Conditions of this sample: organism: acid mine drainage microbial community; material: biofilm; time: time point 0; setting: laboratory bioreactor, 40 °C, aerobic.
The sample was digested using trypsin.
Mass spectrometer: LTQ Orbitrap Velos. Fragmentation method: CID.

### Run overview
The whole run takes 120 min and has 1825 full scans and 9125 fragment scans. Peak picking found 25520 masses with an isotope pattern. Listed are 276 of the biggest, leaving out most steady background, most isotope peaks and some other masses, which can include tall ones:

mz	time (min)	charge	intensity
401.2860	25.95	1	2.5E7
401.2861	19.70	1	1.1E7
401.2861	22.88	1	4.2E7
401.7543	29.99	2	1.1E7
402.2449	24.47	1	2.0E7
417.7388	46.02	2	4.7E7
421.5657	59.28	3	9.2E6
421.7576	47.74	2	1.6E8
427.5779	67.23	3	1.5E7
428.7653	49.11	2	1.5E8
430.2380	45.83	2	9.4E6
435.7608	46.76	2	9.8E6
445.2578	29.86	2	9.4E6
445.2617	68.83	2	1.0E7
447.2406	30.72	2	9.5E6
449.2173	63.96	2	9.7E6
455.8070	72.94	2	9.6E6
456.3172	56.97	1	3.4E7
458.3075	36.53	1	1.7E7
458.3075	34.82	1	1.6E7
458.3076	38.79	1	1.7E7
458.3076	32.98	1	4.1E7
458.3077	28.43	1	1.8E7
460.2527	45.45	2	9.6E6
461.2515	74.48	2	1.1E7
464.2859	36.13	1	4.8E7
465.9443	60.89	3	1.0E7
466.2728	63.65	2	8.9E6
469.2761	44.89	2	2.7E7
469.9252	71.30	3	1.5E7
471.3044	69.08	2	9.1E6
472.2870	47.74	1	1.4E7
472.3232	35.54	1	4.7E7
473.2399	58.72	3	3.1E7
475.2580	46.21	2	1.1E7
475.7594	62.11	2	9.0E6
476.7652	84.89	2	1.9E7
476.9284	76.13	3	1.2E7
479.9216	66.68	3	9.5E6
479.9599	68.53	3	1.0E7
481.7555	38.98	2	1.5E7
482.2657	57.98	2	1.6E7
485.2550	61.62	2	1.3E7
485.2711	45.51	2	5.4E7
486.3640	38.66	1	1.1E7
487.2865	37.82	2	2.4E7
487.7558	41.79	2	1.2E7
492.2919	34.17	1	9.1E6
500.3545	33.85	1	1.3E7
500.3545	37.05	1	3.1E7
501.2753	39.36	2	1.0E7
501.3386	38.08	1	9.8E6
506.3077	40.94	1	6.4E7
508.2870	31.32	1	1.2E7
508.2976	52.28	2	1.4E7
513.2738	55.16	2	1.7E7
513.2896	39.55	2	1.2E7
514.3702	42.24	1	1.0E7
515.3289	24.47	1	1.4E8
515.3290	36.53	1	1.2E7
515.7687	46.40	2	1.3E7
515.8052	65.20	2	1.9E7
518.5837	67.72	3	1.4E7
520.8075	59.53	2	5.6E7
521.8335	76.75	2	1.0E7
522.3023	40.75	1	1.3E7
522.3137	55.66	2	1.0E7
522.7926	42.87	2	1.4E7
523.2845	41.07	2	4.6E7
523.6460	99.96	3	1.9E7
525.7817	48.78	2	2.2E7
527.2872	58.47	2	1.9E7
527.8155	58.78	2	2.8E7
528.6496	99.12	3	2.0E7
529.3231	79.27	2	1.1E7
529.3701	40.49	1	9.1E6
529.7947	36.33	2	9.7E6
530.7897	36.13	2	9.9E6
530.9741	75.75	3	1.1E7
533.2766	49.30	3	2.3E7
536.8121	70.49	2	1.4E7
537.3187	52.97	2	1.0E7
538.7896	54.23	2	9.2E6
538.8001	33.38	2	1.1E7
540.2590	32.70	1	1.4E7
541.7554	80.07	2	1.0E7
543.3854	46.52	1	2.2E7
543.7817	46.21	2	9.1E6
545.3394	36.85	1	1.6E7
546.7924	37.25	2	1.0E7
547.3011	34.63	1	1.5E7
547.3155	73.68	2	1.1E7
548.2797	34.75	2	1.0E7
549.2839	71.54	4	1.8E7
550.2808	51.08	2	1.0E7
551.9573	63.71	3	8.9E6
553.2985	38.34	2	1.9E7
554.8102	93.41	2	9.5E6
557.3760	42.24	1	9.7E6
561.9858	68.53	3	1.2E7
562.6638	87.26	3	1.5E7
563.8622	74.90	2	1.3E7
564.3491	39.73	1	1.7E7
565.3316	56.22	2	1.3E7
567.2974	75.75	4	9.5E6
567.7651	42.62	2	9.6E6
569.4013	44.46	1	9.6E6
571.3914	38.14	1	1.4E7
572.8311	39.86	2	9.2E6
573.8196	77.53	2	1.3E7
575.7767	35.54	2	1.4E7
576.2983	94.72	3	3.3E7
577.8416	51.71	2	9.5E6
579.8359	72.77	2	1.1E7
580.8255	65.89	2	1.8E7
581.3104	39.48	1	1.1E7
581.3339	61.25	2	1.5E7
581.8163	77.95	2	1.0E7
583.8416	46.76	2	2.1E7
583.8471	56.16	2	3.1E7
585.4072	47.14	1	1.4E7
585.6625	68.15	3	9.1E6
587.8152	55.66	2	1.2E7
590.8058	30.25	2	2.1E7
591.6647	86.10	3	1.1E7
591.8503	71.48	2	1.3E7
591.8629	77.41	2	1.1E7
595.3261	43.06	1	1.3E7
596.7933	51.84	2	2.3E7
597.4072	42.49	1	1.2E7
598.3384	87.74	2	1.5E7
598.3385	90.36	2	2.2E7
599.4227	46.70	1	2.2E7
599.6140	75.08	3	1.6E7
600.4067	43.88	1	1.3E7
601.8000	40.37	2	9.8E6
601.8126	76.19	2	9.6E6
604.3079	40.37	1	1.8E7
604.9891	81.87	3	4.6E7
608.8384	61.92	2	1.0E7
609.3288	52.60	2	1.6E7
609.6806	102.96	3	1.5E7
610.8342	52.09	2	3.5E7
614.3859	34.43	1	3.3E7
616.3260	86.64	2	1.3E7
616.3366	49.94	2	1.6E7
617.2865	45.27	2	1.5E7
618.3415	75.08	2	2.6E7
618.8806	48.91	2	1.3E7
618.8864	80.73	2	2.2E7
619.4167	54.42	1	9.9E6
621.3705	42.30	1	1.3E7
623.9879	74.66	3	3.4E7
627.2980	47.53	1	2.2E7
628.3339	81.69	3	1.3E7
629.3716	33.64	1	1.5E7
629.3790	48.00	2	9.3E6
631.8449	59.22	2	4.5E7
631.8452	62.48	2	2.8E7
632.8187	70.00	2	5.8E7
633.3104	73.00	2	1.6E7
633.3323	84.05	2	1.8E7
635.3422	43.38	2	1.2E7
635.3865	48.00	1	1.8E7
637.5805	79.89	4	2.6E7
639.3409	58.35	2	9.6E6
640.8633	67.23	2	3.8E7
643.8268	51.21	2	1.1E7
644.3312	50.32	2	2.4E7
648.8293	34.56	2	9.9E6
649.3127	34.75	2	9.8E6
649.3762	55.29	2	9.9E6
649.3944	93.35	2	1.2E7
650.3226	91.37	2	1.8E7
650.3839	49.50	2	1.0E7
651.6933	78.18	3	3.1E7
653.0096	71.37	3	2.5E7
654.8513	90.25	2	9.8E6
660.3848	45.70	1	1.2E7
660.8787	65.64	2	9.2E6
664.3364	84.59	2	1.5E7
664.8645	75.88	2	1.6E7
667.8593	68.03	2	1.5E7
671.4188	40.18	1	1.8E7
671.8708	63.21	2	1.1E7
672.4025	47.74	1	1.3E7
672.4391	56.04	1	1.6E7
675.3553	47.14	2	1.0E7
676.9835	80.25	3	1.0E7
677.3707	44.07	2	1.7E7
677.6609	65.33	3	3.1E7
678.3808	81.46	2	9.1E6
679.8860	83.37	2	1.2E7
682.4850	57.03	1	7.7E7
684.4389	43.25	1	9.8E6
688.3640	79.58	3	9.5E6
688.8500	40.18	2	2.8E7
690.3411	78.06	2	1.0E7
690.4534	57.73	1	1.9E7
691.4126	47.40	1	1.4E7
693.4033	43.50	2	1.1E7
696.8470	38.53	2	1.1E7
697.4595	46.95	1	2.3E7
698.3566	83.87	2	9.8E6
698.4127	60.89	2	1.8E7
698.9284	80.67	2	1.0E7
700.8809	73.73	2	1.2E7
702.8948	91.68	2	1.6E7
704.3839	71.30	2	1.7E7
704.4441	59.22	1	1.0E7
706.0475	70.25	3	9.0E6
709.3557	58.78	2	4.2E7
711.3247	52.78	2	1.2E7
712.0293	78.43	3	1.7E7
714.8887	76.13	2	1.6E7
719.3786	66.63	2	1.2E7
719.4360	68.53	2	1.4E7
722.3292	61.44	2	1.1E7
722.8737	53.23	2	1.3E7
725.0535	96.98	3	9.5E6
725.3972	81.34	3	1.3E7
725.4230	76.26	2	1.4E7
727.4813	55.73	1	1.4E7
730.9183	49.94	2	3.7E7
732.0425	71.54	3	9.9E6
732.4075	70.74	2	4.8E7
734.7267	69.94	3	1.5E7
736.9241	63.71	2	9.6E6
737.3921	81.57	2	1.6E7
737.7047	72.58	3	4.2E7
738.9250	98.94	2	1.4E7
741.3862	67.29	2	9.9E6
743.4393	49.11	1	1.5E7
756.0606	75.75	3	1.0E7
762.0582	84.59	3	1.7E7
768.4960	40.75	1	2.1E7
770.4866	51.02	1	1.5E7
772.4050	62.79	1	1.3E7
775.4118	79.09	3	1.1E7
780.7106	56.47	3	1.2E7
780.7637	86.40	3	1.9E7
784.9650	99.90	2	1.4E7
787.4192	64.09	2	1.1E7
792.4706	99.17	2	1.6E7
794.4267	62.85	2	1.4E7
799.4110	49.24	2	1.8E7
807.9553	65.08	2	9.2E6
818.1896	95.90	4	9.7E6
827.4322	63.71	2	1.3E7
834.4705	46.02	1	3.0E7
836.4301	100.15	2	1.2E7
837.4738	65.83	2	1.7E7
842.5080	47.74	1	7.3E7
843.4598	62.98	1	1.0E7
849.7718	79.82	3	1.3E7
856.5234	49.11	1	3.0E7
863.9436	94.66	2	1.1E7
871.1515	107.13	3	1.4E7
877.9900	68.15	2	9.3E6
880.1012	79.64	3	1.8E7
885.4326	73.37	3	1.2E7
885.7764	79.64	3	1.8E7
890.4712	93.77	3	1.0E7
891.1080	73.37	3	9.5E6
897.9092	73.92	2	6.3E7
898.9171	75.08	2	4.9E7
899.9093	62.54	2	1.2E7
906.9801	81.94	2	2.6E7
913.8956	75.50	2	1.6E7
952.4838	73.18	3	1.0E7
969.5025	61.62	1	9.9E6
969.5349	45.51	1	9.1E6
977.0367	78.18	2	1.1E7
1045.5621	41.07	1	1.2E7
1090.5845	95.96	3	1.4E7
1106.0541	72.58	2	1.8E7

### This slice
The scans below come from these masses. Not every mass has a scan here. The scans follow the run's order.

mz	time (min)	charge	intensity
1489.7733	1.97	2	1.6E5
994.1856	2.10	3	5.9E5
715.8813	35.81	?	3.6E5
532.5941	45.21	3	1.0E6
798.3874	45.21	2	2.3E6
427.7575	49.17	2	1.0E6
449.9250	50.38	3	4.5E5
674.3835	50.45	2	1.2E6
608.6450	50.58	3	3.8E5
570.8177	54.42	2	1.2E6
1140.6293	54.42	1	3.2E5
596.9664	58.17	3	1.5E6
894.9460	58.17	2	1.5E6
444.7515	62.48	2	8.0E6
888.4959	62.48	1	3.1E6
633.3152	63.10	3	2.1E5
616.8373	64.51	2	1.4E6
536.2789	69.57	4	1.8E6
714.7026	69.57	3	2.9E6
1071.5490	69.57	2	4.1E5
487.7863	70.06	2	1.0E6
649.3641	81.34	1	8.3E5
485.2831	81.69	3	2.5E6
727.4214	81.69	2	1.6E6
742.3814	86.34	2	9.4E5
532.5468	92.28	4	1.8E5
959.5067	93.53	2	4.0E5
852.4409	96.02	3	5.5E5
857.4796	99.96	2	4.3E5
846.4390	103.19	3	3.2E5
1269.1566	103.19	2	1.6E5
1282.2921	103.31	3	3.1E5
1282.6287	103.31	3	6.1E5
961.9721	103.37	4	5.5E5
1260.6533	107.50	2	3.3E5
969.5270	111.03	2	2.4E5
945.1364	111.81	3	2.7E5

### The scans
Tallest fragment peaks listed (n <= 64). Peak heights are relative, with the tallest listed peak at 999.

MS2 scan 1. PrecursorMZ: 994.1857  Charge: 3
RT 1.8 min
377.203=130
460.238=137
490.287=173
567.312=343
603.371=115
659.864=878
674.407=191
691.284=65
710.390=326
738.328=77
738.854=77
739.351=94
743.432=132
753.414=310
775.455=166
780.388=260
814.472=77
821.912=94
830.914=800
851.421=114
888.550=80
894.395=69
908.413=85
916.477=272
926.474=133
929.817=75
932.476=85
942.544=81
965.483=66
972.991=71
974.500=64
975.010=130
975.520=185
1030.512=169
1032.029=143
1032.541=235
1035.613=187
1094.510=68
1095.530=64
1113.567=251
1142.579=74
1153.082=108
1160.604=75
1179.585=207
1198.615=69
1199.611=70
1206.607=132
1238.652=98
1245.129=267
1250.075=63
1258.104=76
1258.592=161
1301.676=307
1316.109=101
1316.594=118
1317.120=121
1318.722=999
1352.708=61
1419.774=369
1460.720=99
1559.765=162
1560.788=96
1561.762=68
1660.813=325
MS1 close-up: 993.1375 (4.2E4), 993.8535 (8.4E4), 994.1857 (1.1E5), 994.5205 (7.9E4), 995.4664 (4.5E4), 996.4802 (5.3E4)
Best hit: IAPEGVSVYNPAFDVTPGEFITAIITEK at M+2 (99%)
Assigned peaks: 1318.722 [y12]; 659.864 [y12^2]; 1419.774 [y13]; 567.312 [b6]; 710.390 [y13^2]; 1660.813 [b16]; 753.414 [b8]; 916.477 [b9]; 1113.567 [y20^2]; 674.407 [y6]; 1035.613 [y9]; 975.520 [y18^2 M+1]; 490.287 [y4]; 1030.512 [b10]; 775.455 [y7]; 1559.765 [b15]; 1032.029 [y19^2]; 1206.607 [y22^2]; 377.203 [y3]; 975.010 [y18^2]; 603.371 [y5]; 1460.720 [b14]; 888.550 [y8]; 1199.611 [b12 M+1]; 1198.615 [b12]

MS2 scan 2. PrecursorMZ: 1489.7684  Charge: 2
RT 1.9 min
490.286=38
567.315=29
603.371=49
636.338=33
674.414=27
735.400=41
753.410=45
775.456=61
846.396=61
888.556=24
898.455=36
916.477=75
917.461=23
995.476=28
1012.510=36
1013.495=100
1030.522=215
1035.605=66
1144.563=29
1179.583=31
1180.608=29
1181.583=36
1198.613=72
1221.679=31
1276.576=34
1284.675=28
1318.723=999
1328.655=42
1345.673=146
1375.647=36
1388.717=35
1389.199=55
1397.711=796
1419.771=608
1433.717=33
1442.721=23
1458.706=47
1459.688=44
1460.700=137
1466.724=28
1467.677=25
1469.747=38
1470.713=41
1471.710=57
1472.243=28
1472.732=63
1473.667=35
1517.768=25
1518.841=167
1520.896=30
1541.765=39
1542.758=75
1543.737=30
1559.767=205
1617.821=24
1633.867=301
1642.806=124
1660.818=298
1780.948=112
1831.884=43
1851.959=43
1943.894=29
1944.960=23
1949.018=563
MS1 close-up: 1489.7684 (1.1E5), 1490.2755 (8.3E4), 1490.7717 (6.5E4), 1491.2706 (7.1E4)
Best hit: IAPEGVSVYNPAFDVTPGEFITAIITEK (99%)
Assigned peaks: 1318.723 [y12]; 1397.711 [y26^2]; 1419.771 [y13]; 1949.018 [y18]; 1633.867 [y15]; 1660.818 [b16]; 1030.522 [b10]; 1559.767 [b15]; 1518.841 [y14]; 1345.673 [b13]; 1460.700 [b14]; 1642.806 [b16-H2O]; 1780.948 [y16]; 1013.495 [b10-NH3]; 1542.758 [b15-NH3]; 916.477 [b9]; 1198.613 [b12]; 1035.605 [y9]; 775.456 [y7]; 1389.199 [y26-NH3^2]; 603.371 [y5]; 753.410 [b8]; 1851.959 [y17]; 1328.655 [b13-NH3]; 735.400 [b8-H2O]; 1541.765 [b15-H2O]; 490.286 [y4]; 1012.510 [b10-H2O]; 898.455 [b9-H2O]; 1181.583 [b12-NH3]; 1388.717 [y26-H2O^2]; 636.338 [b7-H2O]; 1221.679 [y11]; 567.315 [b6]; 1180.608 [b12-H2O]; 1284.675 [y24^2]; 674.414 [y6]

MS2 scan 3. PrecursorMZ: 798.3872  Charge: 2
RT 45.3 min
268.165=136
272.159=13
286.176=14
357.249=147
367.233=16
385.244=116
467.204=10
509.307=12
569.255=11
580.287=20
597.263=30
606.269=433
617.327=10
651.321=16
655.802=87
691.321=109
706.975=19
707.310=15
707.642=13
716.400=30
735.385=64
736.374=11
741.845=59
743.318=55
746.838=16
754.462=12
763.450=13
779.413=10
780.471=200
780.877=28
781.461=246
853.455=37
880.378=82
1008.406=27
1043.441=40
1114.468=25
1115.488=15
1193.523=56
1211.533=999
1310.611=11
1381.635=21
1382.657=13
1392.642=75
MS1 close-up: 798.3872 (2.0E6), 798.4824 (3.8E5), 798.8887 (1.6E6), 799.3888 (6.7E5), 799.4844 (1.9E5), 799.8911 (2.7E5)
Best hit: ITAVPAYHSSSYDGK (99%)
Assigned peaks: 1211.533 [y11]; 606.269 [y11^2]; 357.249 [a4]; 268.165 [b3-H2O]; 385.244 [b4]; 691.321 [y13^2]; 655.802 [y12^2]; 880.378 [y8]; 1392.642 [b13]; 741.845 [y14^2]; 1193.523 [y11-H2O]; 743.318 [y7]; 1043.441 [y9]; 853.455 [b8]; 716.400 [b7]; 597.263 [y11-H2O^2]; 1381.635 [y13]; 367.233 [b4-H2O]; 286.176 [b3]; 272.159 [TAV internal]; 569.255 [y5]

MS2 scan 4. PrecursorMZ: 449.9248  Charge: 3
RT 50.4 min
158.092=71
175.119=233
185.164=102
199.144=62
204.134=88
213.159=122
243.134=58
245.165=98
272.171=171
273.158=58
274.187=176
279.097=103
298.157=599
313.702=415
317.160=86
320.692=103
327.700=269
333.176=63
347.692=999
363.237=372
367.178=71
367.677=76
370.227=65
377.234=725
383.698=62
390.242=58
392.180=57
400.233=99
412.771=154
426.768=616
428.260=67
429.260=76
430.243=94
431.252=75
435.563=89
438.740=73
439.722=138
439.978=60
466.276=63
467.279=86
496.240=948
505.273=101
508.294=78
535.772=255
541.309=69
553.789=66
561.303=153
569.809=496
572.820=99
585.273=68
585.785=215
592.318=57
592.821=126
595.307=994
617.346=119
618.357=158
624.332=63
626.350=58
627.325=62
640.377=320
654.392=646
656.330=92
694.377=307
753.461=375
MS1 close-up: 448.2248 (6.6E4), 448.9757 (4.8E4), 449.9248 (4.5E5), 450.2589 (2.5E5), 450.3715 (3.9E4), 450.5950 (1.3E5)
Best hit: LIRDGVVVYEGK (99%)
Assigned peaks: 347.692 [y6^2]; 595.307 [y5]; 496.240 [y4]; 377.234 [b7^2]; 654.392 [b6]; 426.768 [b8^2]; 298.157 [y5^2]; 753.461 [b7]; 694.377 [y6]; 327.700 [b6^2]; 561.303 [y10^2]; 592.821 [b11-NH3^2]; 572.820 [b10^2]; 204.134 [y2]; 333.176 [y3]; 199.144 [VV internal]; 392.180 [VYE internal]

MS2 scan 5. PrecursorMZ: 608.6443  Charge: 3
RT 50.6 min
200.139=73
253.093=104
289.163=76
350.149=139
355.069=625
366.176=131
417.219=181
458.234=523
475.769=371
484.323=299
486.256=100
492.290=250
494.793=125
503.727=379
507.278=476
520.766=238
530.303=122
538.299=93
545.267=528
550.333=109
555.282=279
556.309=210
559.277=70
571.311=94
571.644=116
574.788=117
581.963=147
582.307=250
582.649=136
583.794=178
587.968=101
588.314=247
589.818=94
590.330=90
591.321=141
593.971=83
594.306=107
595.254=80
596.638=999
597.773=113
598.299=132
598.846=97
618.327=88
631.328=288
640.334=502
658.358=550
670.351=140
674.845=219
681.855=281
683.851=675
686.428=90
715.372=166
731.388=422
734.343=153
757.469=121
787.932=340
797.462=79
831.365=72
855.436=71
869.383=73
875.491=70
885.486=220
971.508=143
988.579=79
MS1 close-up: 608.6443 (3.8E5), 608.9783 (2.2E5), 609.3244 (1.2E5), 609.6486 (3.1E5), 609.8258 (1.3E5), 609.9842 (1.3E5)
Best hit: RPPEELAGTGTGLSPEGR (60%)
Assigned peaks: 683.851 [b14^2]; 545.267 [y5]; 458.234 [y4]; 640.334 [b13^2]; 631.328 [b13-H2O^2]; 555.282 [b11^2]; 674.845 [b14-H2O^2]; 583.794 [b12^2]; 715.372 [y7]; 574.788 [b12-H2O^2]; 855.436 [y9-H2O]

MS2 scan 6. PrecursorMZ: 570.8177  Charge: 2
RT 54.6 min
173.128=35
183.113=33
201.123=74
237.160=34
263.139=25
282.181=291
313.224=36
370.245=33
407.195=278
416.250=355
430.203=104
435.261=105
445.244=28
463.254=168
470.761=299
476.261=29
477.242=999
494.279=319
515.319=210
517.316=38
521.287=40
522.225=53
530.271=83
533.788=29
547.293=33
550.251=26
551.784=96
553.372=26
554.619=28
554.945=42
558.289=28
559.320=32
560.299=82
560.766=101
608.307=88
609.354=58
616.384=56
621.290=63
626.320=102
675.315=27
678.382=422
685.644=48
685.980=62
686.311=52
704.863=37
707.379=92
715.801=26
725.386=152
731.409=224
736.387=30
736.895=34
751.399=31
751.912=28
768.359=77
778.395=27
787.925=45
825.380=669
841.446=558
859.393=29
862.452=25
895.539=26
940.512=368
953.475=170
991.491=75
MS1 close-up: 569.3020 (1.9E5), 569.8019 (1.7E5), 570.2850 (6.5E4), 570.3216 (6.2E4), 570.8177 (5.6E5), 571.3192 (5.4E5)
Best hit: VTVYYVPATK (99%)
Assigned peaks: 841.446 [y7]; 678.382 [y6]; 940.512 [y8]; 416.250 [y4]; 470.761 [y8^2]; 282.181 [b3-H2O]; 515.319 [y5]; 463.254 [b4]; 725.386 [b6]; 435.261 [a4]; 626.320 [b5]; 707.379 [b6-H2O]; 608.307 [b5-H2O]; 201.123 [b2]; 521.287 [y9^2]; 173.128 [a2]; 183.113 [b2-H2O]; 445.244 [b4-H2O]; 263.139 [VY internal]

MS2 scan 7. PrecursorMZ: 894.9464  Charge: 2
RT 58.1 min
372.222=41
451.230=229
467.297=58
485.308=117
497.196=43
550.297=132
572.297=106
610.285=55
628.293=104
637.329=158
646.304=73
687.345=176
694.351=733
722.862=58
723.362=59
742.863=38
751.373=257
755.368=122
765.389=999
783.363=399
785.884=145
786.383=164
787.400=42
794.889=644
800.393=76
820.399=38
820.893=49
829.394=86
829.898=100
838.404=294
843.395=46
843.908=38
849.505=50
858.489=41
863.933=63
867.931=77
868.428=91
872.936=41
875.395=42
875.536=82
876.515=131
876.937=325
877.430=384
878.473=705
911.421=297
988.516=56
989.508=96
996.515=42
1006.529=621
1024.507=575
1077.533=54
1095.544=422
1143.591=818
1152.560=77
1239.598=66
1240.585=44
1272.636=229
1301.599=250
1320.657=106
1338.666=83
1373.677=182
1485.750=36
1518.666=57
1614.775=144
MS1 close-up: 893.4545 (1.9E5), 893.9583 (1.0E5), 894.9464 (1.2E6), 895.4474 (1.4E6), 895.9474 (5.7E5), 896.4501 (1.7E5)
Best hit: ISSGATQ(deam)HQIAGSVFQ(deam)R (99%)
Assigned peaks: 765.389 [y7]; 1143.591 [y10]; 694.351 [y6]; 878.473 [y8]; 794.889 [y15^2]; 1006.529 [y9]; 1024.507 [b10]; 1095.544 [b11]; 783.363 [b8]; 911.421 [b9]; 838.404 [y16^2]; 751.373 [y14^2]; 1272.636 [y11]; 451.230 [y3]; 1373.677 [y12]; 687.345 [y12^2]; 786.383 [y15-NH3^2]; 637.329 [y5]; 785.884 [y15-H2O^2]; 1614.775 [b16]; 550.297 [y4]; 755.368 [a8]; 572.297 [y10^2]; 1320.657 [b14-H2O]; 628.293 [b7-H2O]; 829.898 [y16-NH3^2]; 989.508 [y9-NH3]; 829.394 [y16-H2O^2]; 1338.666 [b14]; 1152.560 [b12]; 646.304 [b7]; 1239.598 [b13]; 723.362 [y13^2 M+1]; 722.862 [y13^2]; 988.516 [y9-H2O]; 1077.533 [b11-H2O]; 996.515 [a10]; 742.863 [y14-NH3^2]

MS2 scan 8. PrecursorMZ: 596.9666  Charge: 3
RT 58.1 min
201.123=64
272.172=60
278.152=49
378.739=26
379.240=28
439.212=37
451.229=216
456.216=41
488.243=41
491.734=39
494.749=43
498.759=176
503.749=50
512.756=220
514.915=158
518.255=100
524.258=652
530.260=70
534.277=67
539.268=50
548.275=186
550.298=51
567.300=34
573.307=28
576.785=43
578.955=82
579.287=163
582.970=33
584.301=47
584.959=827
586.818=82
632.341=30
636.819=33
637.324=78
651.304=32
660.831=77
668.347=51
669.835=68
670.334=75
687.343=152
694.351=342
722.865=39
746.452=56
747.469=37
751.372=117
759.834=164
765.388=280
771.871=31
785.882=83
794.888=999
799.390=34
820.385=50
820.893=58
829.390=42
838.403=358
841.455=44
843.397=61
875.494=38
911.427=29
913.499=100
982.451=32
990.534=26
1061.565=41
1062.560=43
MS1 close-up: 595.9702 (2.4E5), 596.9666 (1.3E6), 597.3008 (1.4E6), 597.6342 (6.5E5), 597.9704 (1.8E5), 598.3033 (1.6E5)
Same neutral mass as scan 7, at another charge and at about the same time. Shared peaks include that scan's y5, y6, y7, y12^2, y13^2, y14^2, y15^2 and y16^2.
Best hit: ISSGATQ(deam)HQIAGSVFQ(deam)R (55%); else ISSGATQHQ(deam)IAGSVFQ(deam)R (40%)
Assigned peaks, taking the likeliest candidate: 794.888 [y15^2]; 838.403 [y16^2]; 694.351 [y6]; 765.388 [y7]; 512.756 [b10^2]; 451.229 [y3]; 548.275 [b11^2]; 687.343 [y12^2]; 751.372 [y14^2]; 785.882 [y15-H2O^2]; 637.324 [y5]; 660.831 [b14-H2O^2]; 670.334 [b14^2 M+1]; 530.260 [y15^3]; 669.835 [b14^2]; 201.123 [b2]; 550.298 [y4]; 539.268 [b11-H2O^2]; 503.749 [b10-H2O^2]; 576.785 [b12^2]; 456.216 [b9^2]; 722.865 [y13^2]; 636.819 [y11^2]; 911.427 [b9]

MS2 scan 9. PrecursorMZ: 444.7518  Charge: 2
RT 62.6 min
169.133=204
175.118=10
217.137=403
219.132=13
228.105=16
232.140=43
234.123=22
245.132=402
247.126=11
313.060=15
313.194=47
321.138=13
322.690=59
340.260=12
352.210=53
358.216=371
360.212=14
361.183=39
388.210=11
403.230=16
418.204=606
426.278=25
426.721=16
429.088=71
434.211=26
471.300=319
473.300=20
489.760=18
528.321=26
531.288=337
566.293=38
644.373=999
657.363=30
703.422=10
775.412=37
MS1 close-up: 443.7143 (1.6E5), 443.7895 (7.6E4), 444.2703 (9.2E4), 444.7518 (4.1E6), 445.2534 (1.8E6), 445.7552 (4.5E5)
Best hit: IMLLGEGR (99%)
Assigned peaks: 644.373 [y6]; 418.204 [y4]; 217.137 [a2]; 245.132 [b2]; 358.216 [b3]; 531.288 [y5]; 471.300 [b4]; 322.690 [y6^2]; 232.140 [y2]; 361.183 [y3]; 775.412 [y7]; 657.363 [b6]; 528.321 [b5]; 388.210 [y7^2]; 175.118 [y1]

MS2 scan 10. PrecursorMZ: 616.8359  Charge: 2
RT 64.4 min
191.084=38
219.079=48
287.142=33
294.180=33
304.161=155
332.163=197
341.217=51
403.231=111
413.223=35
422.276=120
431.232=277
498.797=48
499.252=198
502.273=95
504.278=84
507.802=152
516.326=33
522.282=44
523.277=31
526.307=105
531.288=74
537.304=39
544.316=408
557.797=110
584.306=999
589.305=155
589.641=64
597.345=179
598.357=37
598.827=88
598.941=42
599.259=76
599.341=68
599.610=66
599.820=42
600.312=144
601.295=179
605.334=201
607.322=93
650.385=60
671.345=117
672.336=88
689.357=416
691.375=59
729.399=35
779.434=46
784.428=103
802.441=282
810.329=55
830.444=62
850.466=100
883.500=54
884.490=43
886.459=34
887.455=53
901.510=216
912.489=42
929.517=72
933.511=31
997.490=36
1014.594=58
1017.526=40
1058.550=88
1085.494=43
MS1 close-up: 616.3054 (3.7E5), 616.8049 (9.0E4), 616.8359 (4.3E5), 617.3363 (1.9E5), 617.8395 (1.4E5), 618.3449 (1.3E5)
Best hit: SMIVLANTVER (99%)
Assigned peaks: 689.357 [y6]; 544.316 [b5]; 802.441 [y7]; 431.232 [b4]; 901.510 [y8]; 332.163 [b3]; 597.345 [b6-H2O]; 601.295 [y5-NH3]; 304.161 [y2]; 507.802 [y9^2]; 600.312 [y5-H2O]; 671.345 [y6-H2O]; 403.231 [y3]; 526.307 [b5-H2O]; 784.428 [y7-H2O]; 672.336 [y6-NH3]; 1058.550 [b10]; 504.278 [y4]; 929.517 [b9]; 830.444 [b8]; 1014.594 [y9]; 883.500 [y8-H2O]; 219.079 [b2]; 498.797 [y9-H2O^2]; 884.490 [y8-NH3]; 912.489 [b9-NH3]; 191.084 [a2]; 413.223 [b4-H2O]; 729.399 [b7]

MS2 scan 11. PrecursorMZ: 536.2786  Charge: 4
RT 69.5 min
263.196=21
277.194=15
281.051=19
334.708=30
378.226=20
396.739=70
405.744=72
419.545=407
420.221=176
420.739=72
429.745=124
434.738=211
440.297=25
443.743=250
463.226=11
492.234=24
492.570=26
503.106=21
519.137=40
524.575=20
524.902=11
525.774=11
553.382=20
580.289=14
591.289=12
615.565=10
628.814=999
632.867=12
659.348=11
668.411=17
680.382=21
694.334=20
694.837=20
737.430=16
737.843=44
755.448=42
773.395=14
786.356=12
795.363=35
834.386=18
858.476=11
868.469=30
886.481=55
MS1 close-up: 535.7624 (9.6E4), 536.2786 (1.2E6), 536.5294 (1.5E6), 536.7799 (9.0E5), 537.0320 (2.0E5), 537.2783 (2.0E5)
Best hit: LRVAIDSMPQELDEVDRR (90%)
Assigned peaks: 628.814 [y10^2]; 419.545 [y10^3]; 443.743 [b8^2]; 434.738 [b8-H2O^2]; 886.481 [b8]; 737.843 [y12^2]; 795.363 [y13^2]; 334.708 [b6^2]; 868.469 [b8-H2O]; 492.570 [y12^3 M+1]; 440.297 [b4]; 492.234 [y12^3]; 694.837 [y11^2 M+1]; 694.334 [y11^2]; 553.382 [b5]; 378.226 [b7^2]; 668.411 [b6]; 737.430 [b7-H2O]; 277.194 [b5^2]; 580.289 [y9^2]; 786.356 [y13-H2O^2]; 463.226 [y11^3]

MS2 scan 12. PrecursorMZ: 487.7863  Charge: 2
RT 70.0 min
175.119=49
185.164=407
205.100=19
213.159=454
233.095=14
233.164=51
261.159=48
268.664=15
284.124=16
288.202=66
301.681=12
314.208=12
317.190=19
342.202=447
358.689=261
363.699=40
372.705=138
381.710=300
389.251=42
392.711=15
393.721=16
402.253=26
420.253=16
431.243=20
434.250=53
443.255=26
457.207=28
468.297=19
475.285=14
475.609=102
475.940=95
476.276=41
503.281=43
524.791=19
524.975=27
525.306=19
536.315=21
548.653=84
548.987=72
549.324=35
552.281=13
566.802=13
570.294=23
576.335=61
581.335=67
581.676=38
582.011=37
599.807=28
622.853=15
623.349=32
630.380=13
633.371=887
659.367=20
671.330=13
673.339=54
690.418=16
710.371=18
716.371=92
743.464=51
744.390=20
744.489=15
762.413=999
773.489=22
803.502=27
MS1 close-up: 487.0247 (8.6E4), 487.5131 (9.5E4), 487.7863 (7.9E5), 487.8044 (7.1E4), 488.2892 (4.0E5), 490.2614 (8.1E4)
Best hit: LVQ(deam)PFTLR (99%)
Assigned peaks: 762.413 [y6]; 633.371 [y5]; 213.159 [b2]; 342.202 [b3]; 185.164 [a2]; 381.710 [y6^2]; 372.705 [y6-H2O^2]; 288.202 [y2]; 175.119 [y1]; 389.251 [y3]; 536.315 [y4]; 431.243 [y7^2]; 317.190 [y5^2]; 268.664 [y4^2]; 314.208 [a3]

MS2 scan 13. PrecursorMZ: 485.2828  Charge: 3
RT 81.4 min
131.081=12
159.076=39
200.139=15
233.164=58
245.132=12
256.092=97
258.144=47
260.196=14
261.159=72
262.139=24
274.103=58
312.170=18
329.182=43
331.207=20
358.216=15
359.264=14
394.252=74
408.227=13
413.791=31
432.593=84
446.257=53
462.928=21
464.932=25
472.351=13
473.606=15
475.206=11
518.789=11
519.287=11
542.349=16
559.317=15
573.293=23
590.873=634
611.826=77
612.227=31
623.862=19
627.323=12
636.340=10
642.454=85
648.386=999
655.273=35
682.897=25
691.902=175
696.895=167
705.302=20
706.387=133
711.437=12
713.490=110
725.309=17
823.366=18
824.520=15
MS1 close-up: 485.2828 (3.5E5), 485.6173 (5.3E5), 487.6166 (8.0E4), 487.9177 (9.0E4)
Best hit: ASDPAVVAVLDKLR (90%)
Assigned peaks: 648.386 [y12^2]; 590.873 [y11^2]; 691.902 [y13^2]; 256.092 [b3-H2O]; 432.593 [y12^3]; 394.252 [y11^3]; 274.103 [b3]; 159.076 [b2]; 682.897 [y13-H2O^2]; 542.349 [y10^2]; 200.139 [y3-NH3^2]; 131.081 [a2]

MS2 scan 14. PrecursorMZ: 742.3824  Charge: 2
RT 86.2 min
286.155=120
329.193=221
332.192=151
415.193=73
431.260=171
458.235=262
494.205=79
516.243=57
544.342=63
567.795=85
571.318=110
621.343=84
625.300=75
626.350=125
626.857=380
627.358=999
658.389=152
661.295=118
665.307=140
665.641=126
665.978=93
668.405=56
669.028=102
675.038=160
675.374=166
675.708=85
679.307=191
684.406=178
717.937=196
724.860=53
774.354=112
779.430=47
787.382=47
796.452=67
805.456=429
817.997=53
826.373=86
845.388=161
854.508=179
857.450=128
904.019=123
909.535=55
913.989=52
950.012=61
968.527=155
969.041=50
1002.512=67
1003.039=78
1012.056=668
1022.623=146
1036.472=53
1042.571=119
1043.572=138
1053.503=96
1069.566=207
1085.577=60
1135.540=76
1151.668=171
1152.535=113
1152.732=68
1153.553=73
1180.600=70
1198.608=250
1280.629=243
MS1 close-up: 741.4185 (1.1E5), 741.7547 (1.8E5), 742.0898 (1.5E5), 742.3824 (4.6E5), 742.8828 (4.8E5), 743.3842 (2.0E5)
Best hit: VWETYFNLVQGK (99%)
Assigned peaks: 805.456 [y7]; 1198.608 [y10]; 1280.629 [b10]; 1069.566 [y9]; 679.307 [b5]; 431.260 [y4]; 968.527 [y8]; 658.389 [y6]; 332.192 [y3]; 286.155 [b2]; 661.295 [b5-H2O]; 1053.503 [b8]; 826.373 [b6]; 1135.540 [b9-NH3]; 415.193 [b3]; 1180.600 [y10-H2O]; 544.342 [y5]; 516.243 [b4]; 1036.472 [b8-NH3]

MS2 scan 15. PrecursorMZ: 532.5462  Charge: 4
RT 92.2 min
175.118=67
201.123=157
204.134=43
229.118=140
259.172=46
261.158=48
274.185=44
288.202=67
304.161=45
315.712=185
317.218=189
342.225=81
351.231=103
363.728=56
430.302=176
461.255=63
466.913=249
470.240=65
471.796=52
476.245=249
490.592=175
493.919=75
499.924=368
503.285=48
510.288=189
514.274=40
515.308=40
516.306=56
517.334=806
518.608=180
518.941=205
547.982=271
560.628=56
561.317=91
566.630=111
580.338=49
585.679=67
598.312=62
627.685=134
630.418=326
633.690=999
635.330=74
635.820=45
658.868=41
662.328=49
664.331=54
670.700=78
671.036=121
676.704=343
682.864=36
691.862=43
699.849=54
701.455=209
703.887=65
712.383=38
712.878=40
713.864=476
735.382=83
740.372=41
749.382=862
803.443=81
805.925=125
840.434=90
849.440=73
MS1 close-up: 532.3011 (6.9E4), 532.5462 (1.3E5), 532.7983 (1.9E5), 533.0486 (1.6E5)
Best hit: VEIEHYEKLEGVALSLLGK (99%)
Assigned peaks: 633.690 [y17^3]; 749.382 [b13^2]; 517.334 [y5]; 713.864 [b12^2]; 499.924 [b13^3]; 676.704 [y18^3]; 630.418 [y6]; 476.245 [b12^3]; 701.455 [y7]; 317.218 [y3]; 315.712 [y6^2]; 430.302 [y4]; 201.123 [a2]; 229.118 [b2]; 805.925 [b14^2]; 566.630 [b15^3]; 351.231 [y7^2]; 840.434 [b15-H2O^2]; 342.225 [y7-H2O^2]; 849.440 [b15^2]; 664.331 [b11^2]; 259.172 [y5^2]; 635.820 [b10^2]; 204.134 [y2]; 740.372 [b13-H2O^2]

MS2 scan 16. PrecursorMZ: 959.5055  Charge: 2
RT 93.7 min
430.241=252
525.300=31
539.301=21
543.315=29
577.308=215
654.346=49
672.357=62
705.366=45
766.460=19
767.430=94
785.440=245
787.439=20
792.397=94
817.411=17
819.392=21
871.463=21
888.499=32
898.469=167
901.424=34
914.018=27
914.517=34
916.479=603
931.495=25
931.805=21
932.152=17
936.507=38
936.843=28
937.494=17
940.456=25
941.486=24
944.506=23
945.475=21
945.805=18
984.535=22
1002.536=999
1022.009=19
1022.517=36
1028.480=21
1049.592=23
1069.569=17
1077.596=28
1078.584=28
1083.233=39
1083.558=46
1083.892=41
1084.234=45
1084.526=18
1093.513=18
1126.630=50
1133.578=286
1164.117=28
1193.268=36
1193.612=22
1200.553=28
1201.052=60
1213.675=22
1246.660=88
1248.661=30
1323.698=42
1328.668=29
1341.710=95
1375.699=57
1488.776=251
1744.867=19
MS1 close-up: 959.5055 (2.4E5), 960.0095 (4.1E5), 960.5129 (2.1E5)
Best hit: TGVTALELMPLSQFPGTR (90%)
Assigned peaks: 1002.536 [y9]; 916.479 [b9]; 1133.578 [y10]; 430.241 [y4]; 1488.776 [b14]; 785.440 [b8]; 577.308 [y5]; 898.469 [b9-H2O]; 1341.710 [b13]; 792.397 [y7]; 767.430 [b8-H2O]; 1246.660 [y11]; 672.357 [b7]; 1375.699 [y12]; 654.346 [b7-H2O]; 705.366 [y6]; 1323.698 [b13-H2O]; 525.300 [b6-H2O]; 543.315 [b6]; 871.463 [y16-H2O^2]

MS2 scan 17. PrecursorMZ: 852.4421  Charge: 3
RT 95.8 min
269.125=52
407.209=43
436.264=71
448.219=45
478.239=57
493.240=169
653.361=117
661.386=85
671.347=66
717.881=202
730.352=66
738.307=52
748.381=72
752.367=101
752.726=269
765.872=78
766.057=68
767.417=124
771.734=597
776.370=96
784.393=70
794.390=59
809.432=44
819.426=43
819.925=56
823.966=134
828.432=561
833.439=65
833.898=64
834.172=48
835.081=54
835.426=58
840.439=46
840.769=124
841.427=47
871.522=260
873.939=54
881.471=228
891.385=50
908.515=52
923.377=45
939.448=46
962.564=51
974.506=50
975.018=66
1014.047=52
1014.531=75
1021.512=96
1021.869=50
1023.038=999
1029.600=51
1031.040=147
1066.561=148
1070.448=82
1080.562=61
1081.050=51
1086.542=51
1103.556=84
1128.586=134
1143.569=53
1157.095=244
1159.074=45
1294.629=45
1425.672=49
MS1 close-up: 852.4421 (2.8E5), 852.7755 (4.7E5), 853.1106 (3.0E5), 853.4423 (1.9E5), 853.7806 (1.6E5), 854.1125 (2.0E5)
Best hit: Q(deam)LGPNPWDLVEDRYPIGTIVSGK (70%); else QLGPNPWDLVEDRYPIGTIVSGK at M+1 (20%)
Assigned peaks, taking the likeliest candidate: 1023.038 [y18^2]; 771.734 [y21^3]; 752.726 [y20^3]; 871.522 [y9]; 1157.095 [y21^2]; 881.471 [y16^2]; 717.881 [y13^2]; 493.240 [b5-H2O]; 1128.586 [y20^2]; 767.417 [y14^2]; 653.361 [y12^2]; 752.367 [b13-H2O^2]; 776.370 [b7-H2O]; 661.386 [y7]; 1103.556 [b10-H2O]; 1014.531 [y18-NH3^2]; 436.264 [y9^2]; 833.898 [b14-H2O^2]; 269.125 [GPN internal]; 974.506 [y17^2]; 939.448 [b16-NH3^2]; 809.432 [y22^3]

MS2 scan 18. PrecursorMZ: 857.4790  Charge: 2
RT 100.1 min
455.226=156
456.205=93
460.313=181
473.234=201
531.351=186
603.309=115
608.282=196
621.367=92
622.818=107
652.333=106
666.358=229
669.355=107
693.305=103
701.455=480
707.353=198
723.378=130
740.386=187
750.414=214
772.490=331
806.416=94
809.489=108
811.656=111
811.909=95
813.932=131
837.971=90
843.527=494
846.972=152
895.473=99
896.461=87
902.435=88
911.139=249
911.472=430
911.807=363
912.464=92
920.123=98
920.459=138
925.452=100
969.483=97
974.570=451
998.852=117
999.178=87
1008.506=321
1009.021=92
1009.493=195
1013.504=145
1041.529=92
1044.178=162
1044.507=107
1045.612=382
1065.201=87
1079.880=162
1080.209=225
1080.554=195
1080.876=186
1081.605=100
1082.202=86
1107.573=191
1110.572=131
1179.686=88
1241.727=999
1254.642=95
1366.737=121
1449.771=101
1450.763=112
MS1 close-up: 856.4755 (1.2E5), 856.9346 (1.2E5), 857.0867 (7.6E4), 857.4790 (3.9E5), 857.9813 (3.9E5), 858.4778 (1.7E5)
Best hit: TLSGNPVAMAAGLATLVK (99%)
Assigned peaks: 1241.727 [y13]; 843.527 [y9]; 701.455 [y7]; 974.570 [y10]; 1045.612 [y11]; 772.490 [y8]; 750.414 [y16^2]; 473.234 [b5]; 740.386 [b8]; 531.351 [y5]; 460.313 [y4]; 455.226 [b5-H2O]; 1013.504 [b11]; 1450.763 [b16-H2O]; 669.355 [b7]; 652.333 [b7-NH3]; 1254.642 [b14]; 456.205 [b5-NH3]; 621.367 [y13^2]

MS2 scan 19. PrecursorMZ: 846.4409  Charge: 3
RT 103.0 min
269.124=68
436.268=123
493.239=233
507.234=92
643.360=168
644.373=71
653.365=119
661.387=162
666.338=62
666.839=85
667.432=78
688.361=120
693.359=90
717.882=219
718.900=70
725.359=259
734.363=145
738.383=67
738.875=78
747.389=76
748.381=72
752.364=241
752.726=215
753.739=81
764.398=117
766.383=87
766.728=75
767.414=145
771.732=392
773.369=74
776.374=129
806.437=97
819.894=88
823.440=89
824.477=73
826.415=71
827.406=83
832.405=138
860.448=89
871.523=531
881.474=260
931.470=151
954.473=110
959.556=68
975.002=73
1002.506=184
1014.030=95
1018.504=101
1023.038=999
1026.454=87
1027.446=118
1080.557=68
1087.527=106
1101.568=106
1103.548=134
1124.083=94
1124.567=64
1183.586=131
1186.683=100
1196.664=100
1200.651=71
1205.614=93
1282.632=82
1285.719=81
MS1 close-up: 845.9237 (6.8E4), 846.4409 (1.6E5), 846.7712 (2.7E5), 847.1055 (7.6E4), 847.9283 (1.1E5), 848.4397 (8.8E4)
Best hit: (pyro)-QLGPNPWDLVEDRYPIGTIVSGK (90%)
Assigned peaks: 1023.038 [y18^2]; 871.523 [y9]; 771.732 [y21^3]; 881.474 [y16^2]; 752.364 [b13^2]; 493.239 [b5]; 717.882 [y13^2]; 752.726 [y20^3]; 661.387 [y7]; 767.414 [y14^2]; 1103.548 [b10]; 776.374 [b7]; 436.268 [y9^2]; 653.365 [y12^2]; 1014.030 [y18-H2O^2]; 1124.083 [b20^2]; 748.381 [a7]; 269.124 [GPN internal]

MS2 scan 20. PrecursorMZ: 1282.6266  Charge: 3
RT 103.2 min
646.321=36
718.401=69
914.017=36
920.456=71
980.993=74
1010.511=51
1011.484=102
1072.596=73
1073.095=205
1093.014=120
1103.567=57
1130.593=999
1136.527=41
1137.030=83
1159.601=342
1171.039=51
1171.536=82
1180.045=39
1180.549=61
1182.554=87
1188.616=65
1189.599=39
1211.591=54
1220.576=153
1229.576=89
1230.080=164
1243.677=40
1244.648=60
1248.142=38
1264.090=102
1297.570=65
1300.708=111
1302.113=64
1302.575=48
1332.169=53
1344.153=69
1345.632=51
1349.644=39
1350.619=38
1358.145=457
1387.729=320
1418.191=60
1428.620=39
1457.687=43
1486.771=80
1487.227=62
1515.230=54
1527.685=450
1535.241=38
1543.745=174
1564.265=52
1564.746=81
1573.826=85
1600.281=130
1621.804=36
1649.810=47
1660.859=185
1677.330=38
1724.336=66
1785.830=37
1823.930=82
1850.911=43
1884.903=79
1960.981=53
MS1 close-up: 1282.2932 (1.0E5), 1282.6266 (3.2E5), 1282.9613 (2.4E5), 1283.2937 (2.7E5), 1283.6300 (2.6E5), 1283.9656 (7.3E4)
Best hit: DVNAFVIGGHGDDMVPFIHYSSVSGIPISDLLSEEK at M+1 (99%)
Assigned peaks: 1130.593 [y10]; 1358.145 [b26^2]; 1527.685 [b15]; 1159.601 [y21^2]; 1387.729 [y13]; 1660.859 [y16]; 1543.745 [y29^2]; 1230.080 [b23^2 M+1]; 1220.576 [b23-H2O^2]; 1600.281 [y30^2]; 1093.014 [b20^2]; 1300.708 [y12]; 1011.484 [b19^2]; 1264.090 [b24-H2O^2]; 1229.576 [b23^2]; 1182.554 [b12]; 1573.826 [y15]; 1137.030 [b21^2 M+1]; 1171.536 [b22-NH3^2]; 1823.930 [y17]; 1884.903 [b18]; 980.993 [y18^2]; 920.456 [y8]; 718.401 [y6]; 1297.570 [b13]; 1180.549 [b22^2 M+1]; 1418.191 [y26^2]; 1515.230 [y28^2]; 1332.169 [y24^2]; 1960.981 [y18]; 1564.265 [b30^2]; 1171.039 [b22-H2O^2]; 1010.511 [b10]; 1649.810 [y31^2]; 1136.527 [b21^2]; 1243.677 [y11]; 1349.644 [b26-NH3^2]; 1428.620 [b14]; 1180.045 [b22^2]; 1535.241 [y29-NH3^2]; 1677.330 [b32^2]; 646.321 [b6]

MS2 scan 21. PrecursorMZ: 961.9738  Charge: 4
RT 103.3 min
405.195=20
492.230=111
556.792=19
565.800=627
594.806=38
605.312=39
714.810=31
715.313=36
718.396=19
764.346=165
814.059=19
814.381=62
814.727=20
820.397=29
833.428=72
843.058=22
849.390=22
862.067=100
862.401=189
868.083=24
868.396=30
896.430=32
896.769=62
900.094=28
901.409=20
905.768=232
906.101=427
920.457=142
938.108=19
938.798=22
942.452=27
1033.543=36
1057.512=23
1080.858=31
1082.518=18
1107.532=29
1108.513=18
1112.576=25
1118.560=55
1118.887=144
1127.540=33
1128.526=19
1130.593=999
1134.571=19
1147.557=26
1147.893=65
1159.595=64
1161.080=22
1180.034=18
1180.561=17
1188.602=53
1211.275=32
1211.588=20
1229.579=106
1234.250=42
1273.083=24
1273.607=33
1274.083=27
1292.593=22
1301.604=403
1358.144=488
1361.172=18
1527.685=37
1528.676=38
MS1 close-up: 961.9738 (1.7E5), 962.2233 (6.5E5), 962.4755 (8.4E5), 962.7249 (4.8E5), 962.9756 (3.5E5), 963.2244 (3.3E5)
Best hit: DVNAFVIGGHGDDMVPFIHYSSVSGIPISDLLSEEK (90%)
Assigned peaks: 1130.593 [y10]; 565.800 [y10^2]; 1358.144 [b26^2]; 906.101 [b26^3 M+1]; 1301.604 [b25^2]; 905.768 [b26^3]; 764.346 [b15^2]; 1118.887 [b32^3 M+1]; 920.457 [y8]; 492.230 [y4]; 1229.579 [b23^2]; 833.428 [y7]; 1147.893 [b33^3 M+1]; 1159.595 [y21^2]; 1118.560 [b32^3]; 605.312 [y5]; 1528.676 [b15 M+1]; 1527.685 [b15]; 1033.543 [y9]; 715.313 [b14^2 M+1]; 1080.858 [b31^3]; 714.810 [b14^2]; 1147.557 [b33^3]; 1112.576 [y10-H2O]; 868.083 [b25^3]; 1273.083 [b24^2]; 1292.593 [b25-H2O^2]; 405.195 [y3]; 718.396 [y6]; 938.108 [b27^3]; 556.792 [y10-H2O^2]; 1180.034 [b22^2]

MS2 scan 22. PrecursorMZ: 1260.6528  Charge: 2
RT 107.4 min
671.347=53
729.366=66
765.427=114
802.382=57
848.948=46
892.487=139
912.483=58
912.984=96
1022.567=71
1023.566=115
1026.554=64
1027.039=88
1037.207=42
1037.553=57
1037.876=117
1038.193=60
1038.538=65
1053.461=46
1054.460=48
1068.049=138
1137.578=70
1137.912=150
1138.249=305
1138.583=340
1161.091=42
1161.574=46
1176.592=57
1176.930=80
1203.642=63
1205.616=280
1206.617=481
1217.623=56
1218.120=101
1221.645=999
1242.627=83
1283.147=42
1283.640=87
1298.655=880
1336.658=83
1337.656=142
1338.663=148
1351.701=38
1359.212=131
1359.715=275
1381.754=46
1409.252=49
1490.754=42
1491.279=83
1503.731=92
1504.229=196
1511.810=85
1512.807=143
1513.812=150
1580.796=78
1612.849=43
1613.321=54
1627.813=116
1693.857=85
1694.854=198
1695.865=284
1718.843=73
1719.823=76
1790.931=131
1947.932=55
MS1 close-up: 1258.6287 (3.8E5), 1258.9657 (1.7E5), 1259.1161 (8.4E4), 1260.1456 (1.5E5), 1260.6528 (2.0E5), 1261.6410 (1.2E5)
Best hit: unidentified

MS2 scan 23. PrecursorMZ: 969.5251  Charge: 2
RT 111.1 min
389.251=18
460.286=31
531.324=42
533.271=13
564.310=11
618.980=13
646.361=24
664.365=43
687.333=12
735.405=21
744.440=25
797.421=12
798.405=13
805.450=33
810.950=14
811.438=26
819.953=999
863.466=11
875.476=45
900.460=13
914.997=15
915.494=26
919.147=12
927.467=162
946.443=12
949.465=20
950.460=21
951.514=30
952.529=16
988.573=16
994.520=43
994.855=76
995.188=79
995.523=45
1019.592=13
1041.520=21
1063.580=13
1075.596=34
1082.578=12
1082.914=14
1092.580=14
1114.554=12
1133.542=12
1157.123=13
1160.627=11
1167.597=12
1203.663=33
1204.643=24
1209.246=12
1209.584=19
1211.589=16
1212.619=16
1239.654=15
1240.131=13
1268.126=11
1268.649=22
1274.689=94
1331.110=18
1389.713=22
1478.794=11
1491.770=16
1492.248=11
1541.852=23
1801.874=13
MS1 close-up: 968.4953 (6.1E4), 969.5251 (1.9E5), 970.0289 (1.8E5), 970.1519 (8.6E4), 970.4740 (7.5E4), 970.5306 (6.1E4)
Best hit: no peptide assigned

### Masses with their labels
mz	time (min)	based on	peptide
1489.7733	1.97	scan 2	IAPEGVSVYNPAFDVTPGEFITAIITEK
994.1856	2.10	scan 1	IAPEGVSVYNPAFDVTPGEFITAIITEK at M+2
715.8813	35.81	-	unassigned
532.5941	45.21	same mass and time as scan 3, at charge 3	ITAVPAYHSSSYDGK
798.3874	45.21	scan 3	ITAVPAYHSSSYDGK
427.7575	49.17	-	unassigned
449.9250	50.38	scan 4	LIRDGVVVYEGK
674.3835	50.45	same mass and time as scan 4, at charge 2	LIRDGVVVYEGK
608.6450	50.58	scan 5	RPPEELAGTGTGLSPEGR (uncertain)
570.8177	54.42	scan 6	VTVYYVPATK
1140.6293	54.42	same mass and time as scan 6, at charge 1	VTVYYVPATK
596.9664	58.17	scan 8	ISSGATQ(deam)HQIAGSVFQ(deam)R (site uncertain)
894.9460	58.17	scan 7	ISSGATQ(deam)HQIAGSVFQ(deam)R
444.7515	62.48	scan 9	IMLLGEGR
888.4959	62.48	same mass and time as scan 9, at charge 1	IMLLGEGR
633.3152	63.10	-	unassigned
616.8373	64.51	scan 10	SMIVLANTVER
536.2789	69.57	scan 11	LRVAIDSMPQELDEVDRR
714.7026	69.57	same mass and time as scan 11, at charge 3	LRVAIDSMPQELDEVDRR
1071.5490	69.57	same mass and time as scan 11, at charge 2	LRVAIDSMPQELDEVDRR
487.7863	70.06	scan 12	LVQ(deam)PFTLR
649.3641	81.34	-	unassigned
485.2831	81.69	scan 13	ASDPAVVAVLDKLR
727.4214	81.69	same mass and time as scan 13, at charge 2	ASDPAVVAVLDKLR
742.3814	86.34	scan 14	VWETYFNLVQGK
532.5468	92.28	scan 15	VEIEHYEKLEGVALSLLGK
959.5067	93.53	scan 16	TGVTALELMPLSQFPGTR
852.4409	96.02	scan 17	Q(deam)LGPNPWDLVEDRYPIGTIVSGK (uncertain)
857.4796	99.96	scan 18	TLSGNPVAMAAGLATLVK
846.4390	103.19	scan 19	(pyro)-QLGPNPWDLVEDRYPIGTIVSGK
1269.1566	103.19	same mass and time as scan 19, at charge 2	(pyro)-QLGPNPWDLVEDRYPIGTIVSGK
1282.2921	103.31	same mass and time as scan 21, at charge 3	DVNAFVIGGHGDDMVPFIHYSSVSGIPISDLLSEEK
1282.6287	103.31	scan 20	DVNAFVIGGHGDDMVPFIHYSSVSGIPISDLLSEEK at M+1
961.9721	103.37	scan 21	DVNAFVIGGHGDDMVPFIHYSSVSGIPISDLLSEEK
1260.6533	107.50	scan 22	unassigned
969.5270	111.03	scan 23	unassigned
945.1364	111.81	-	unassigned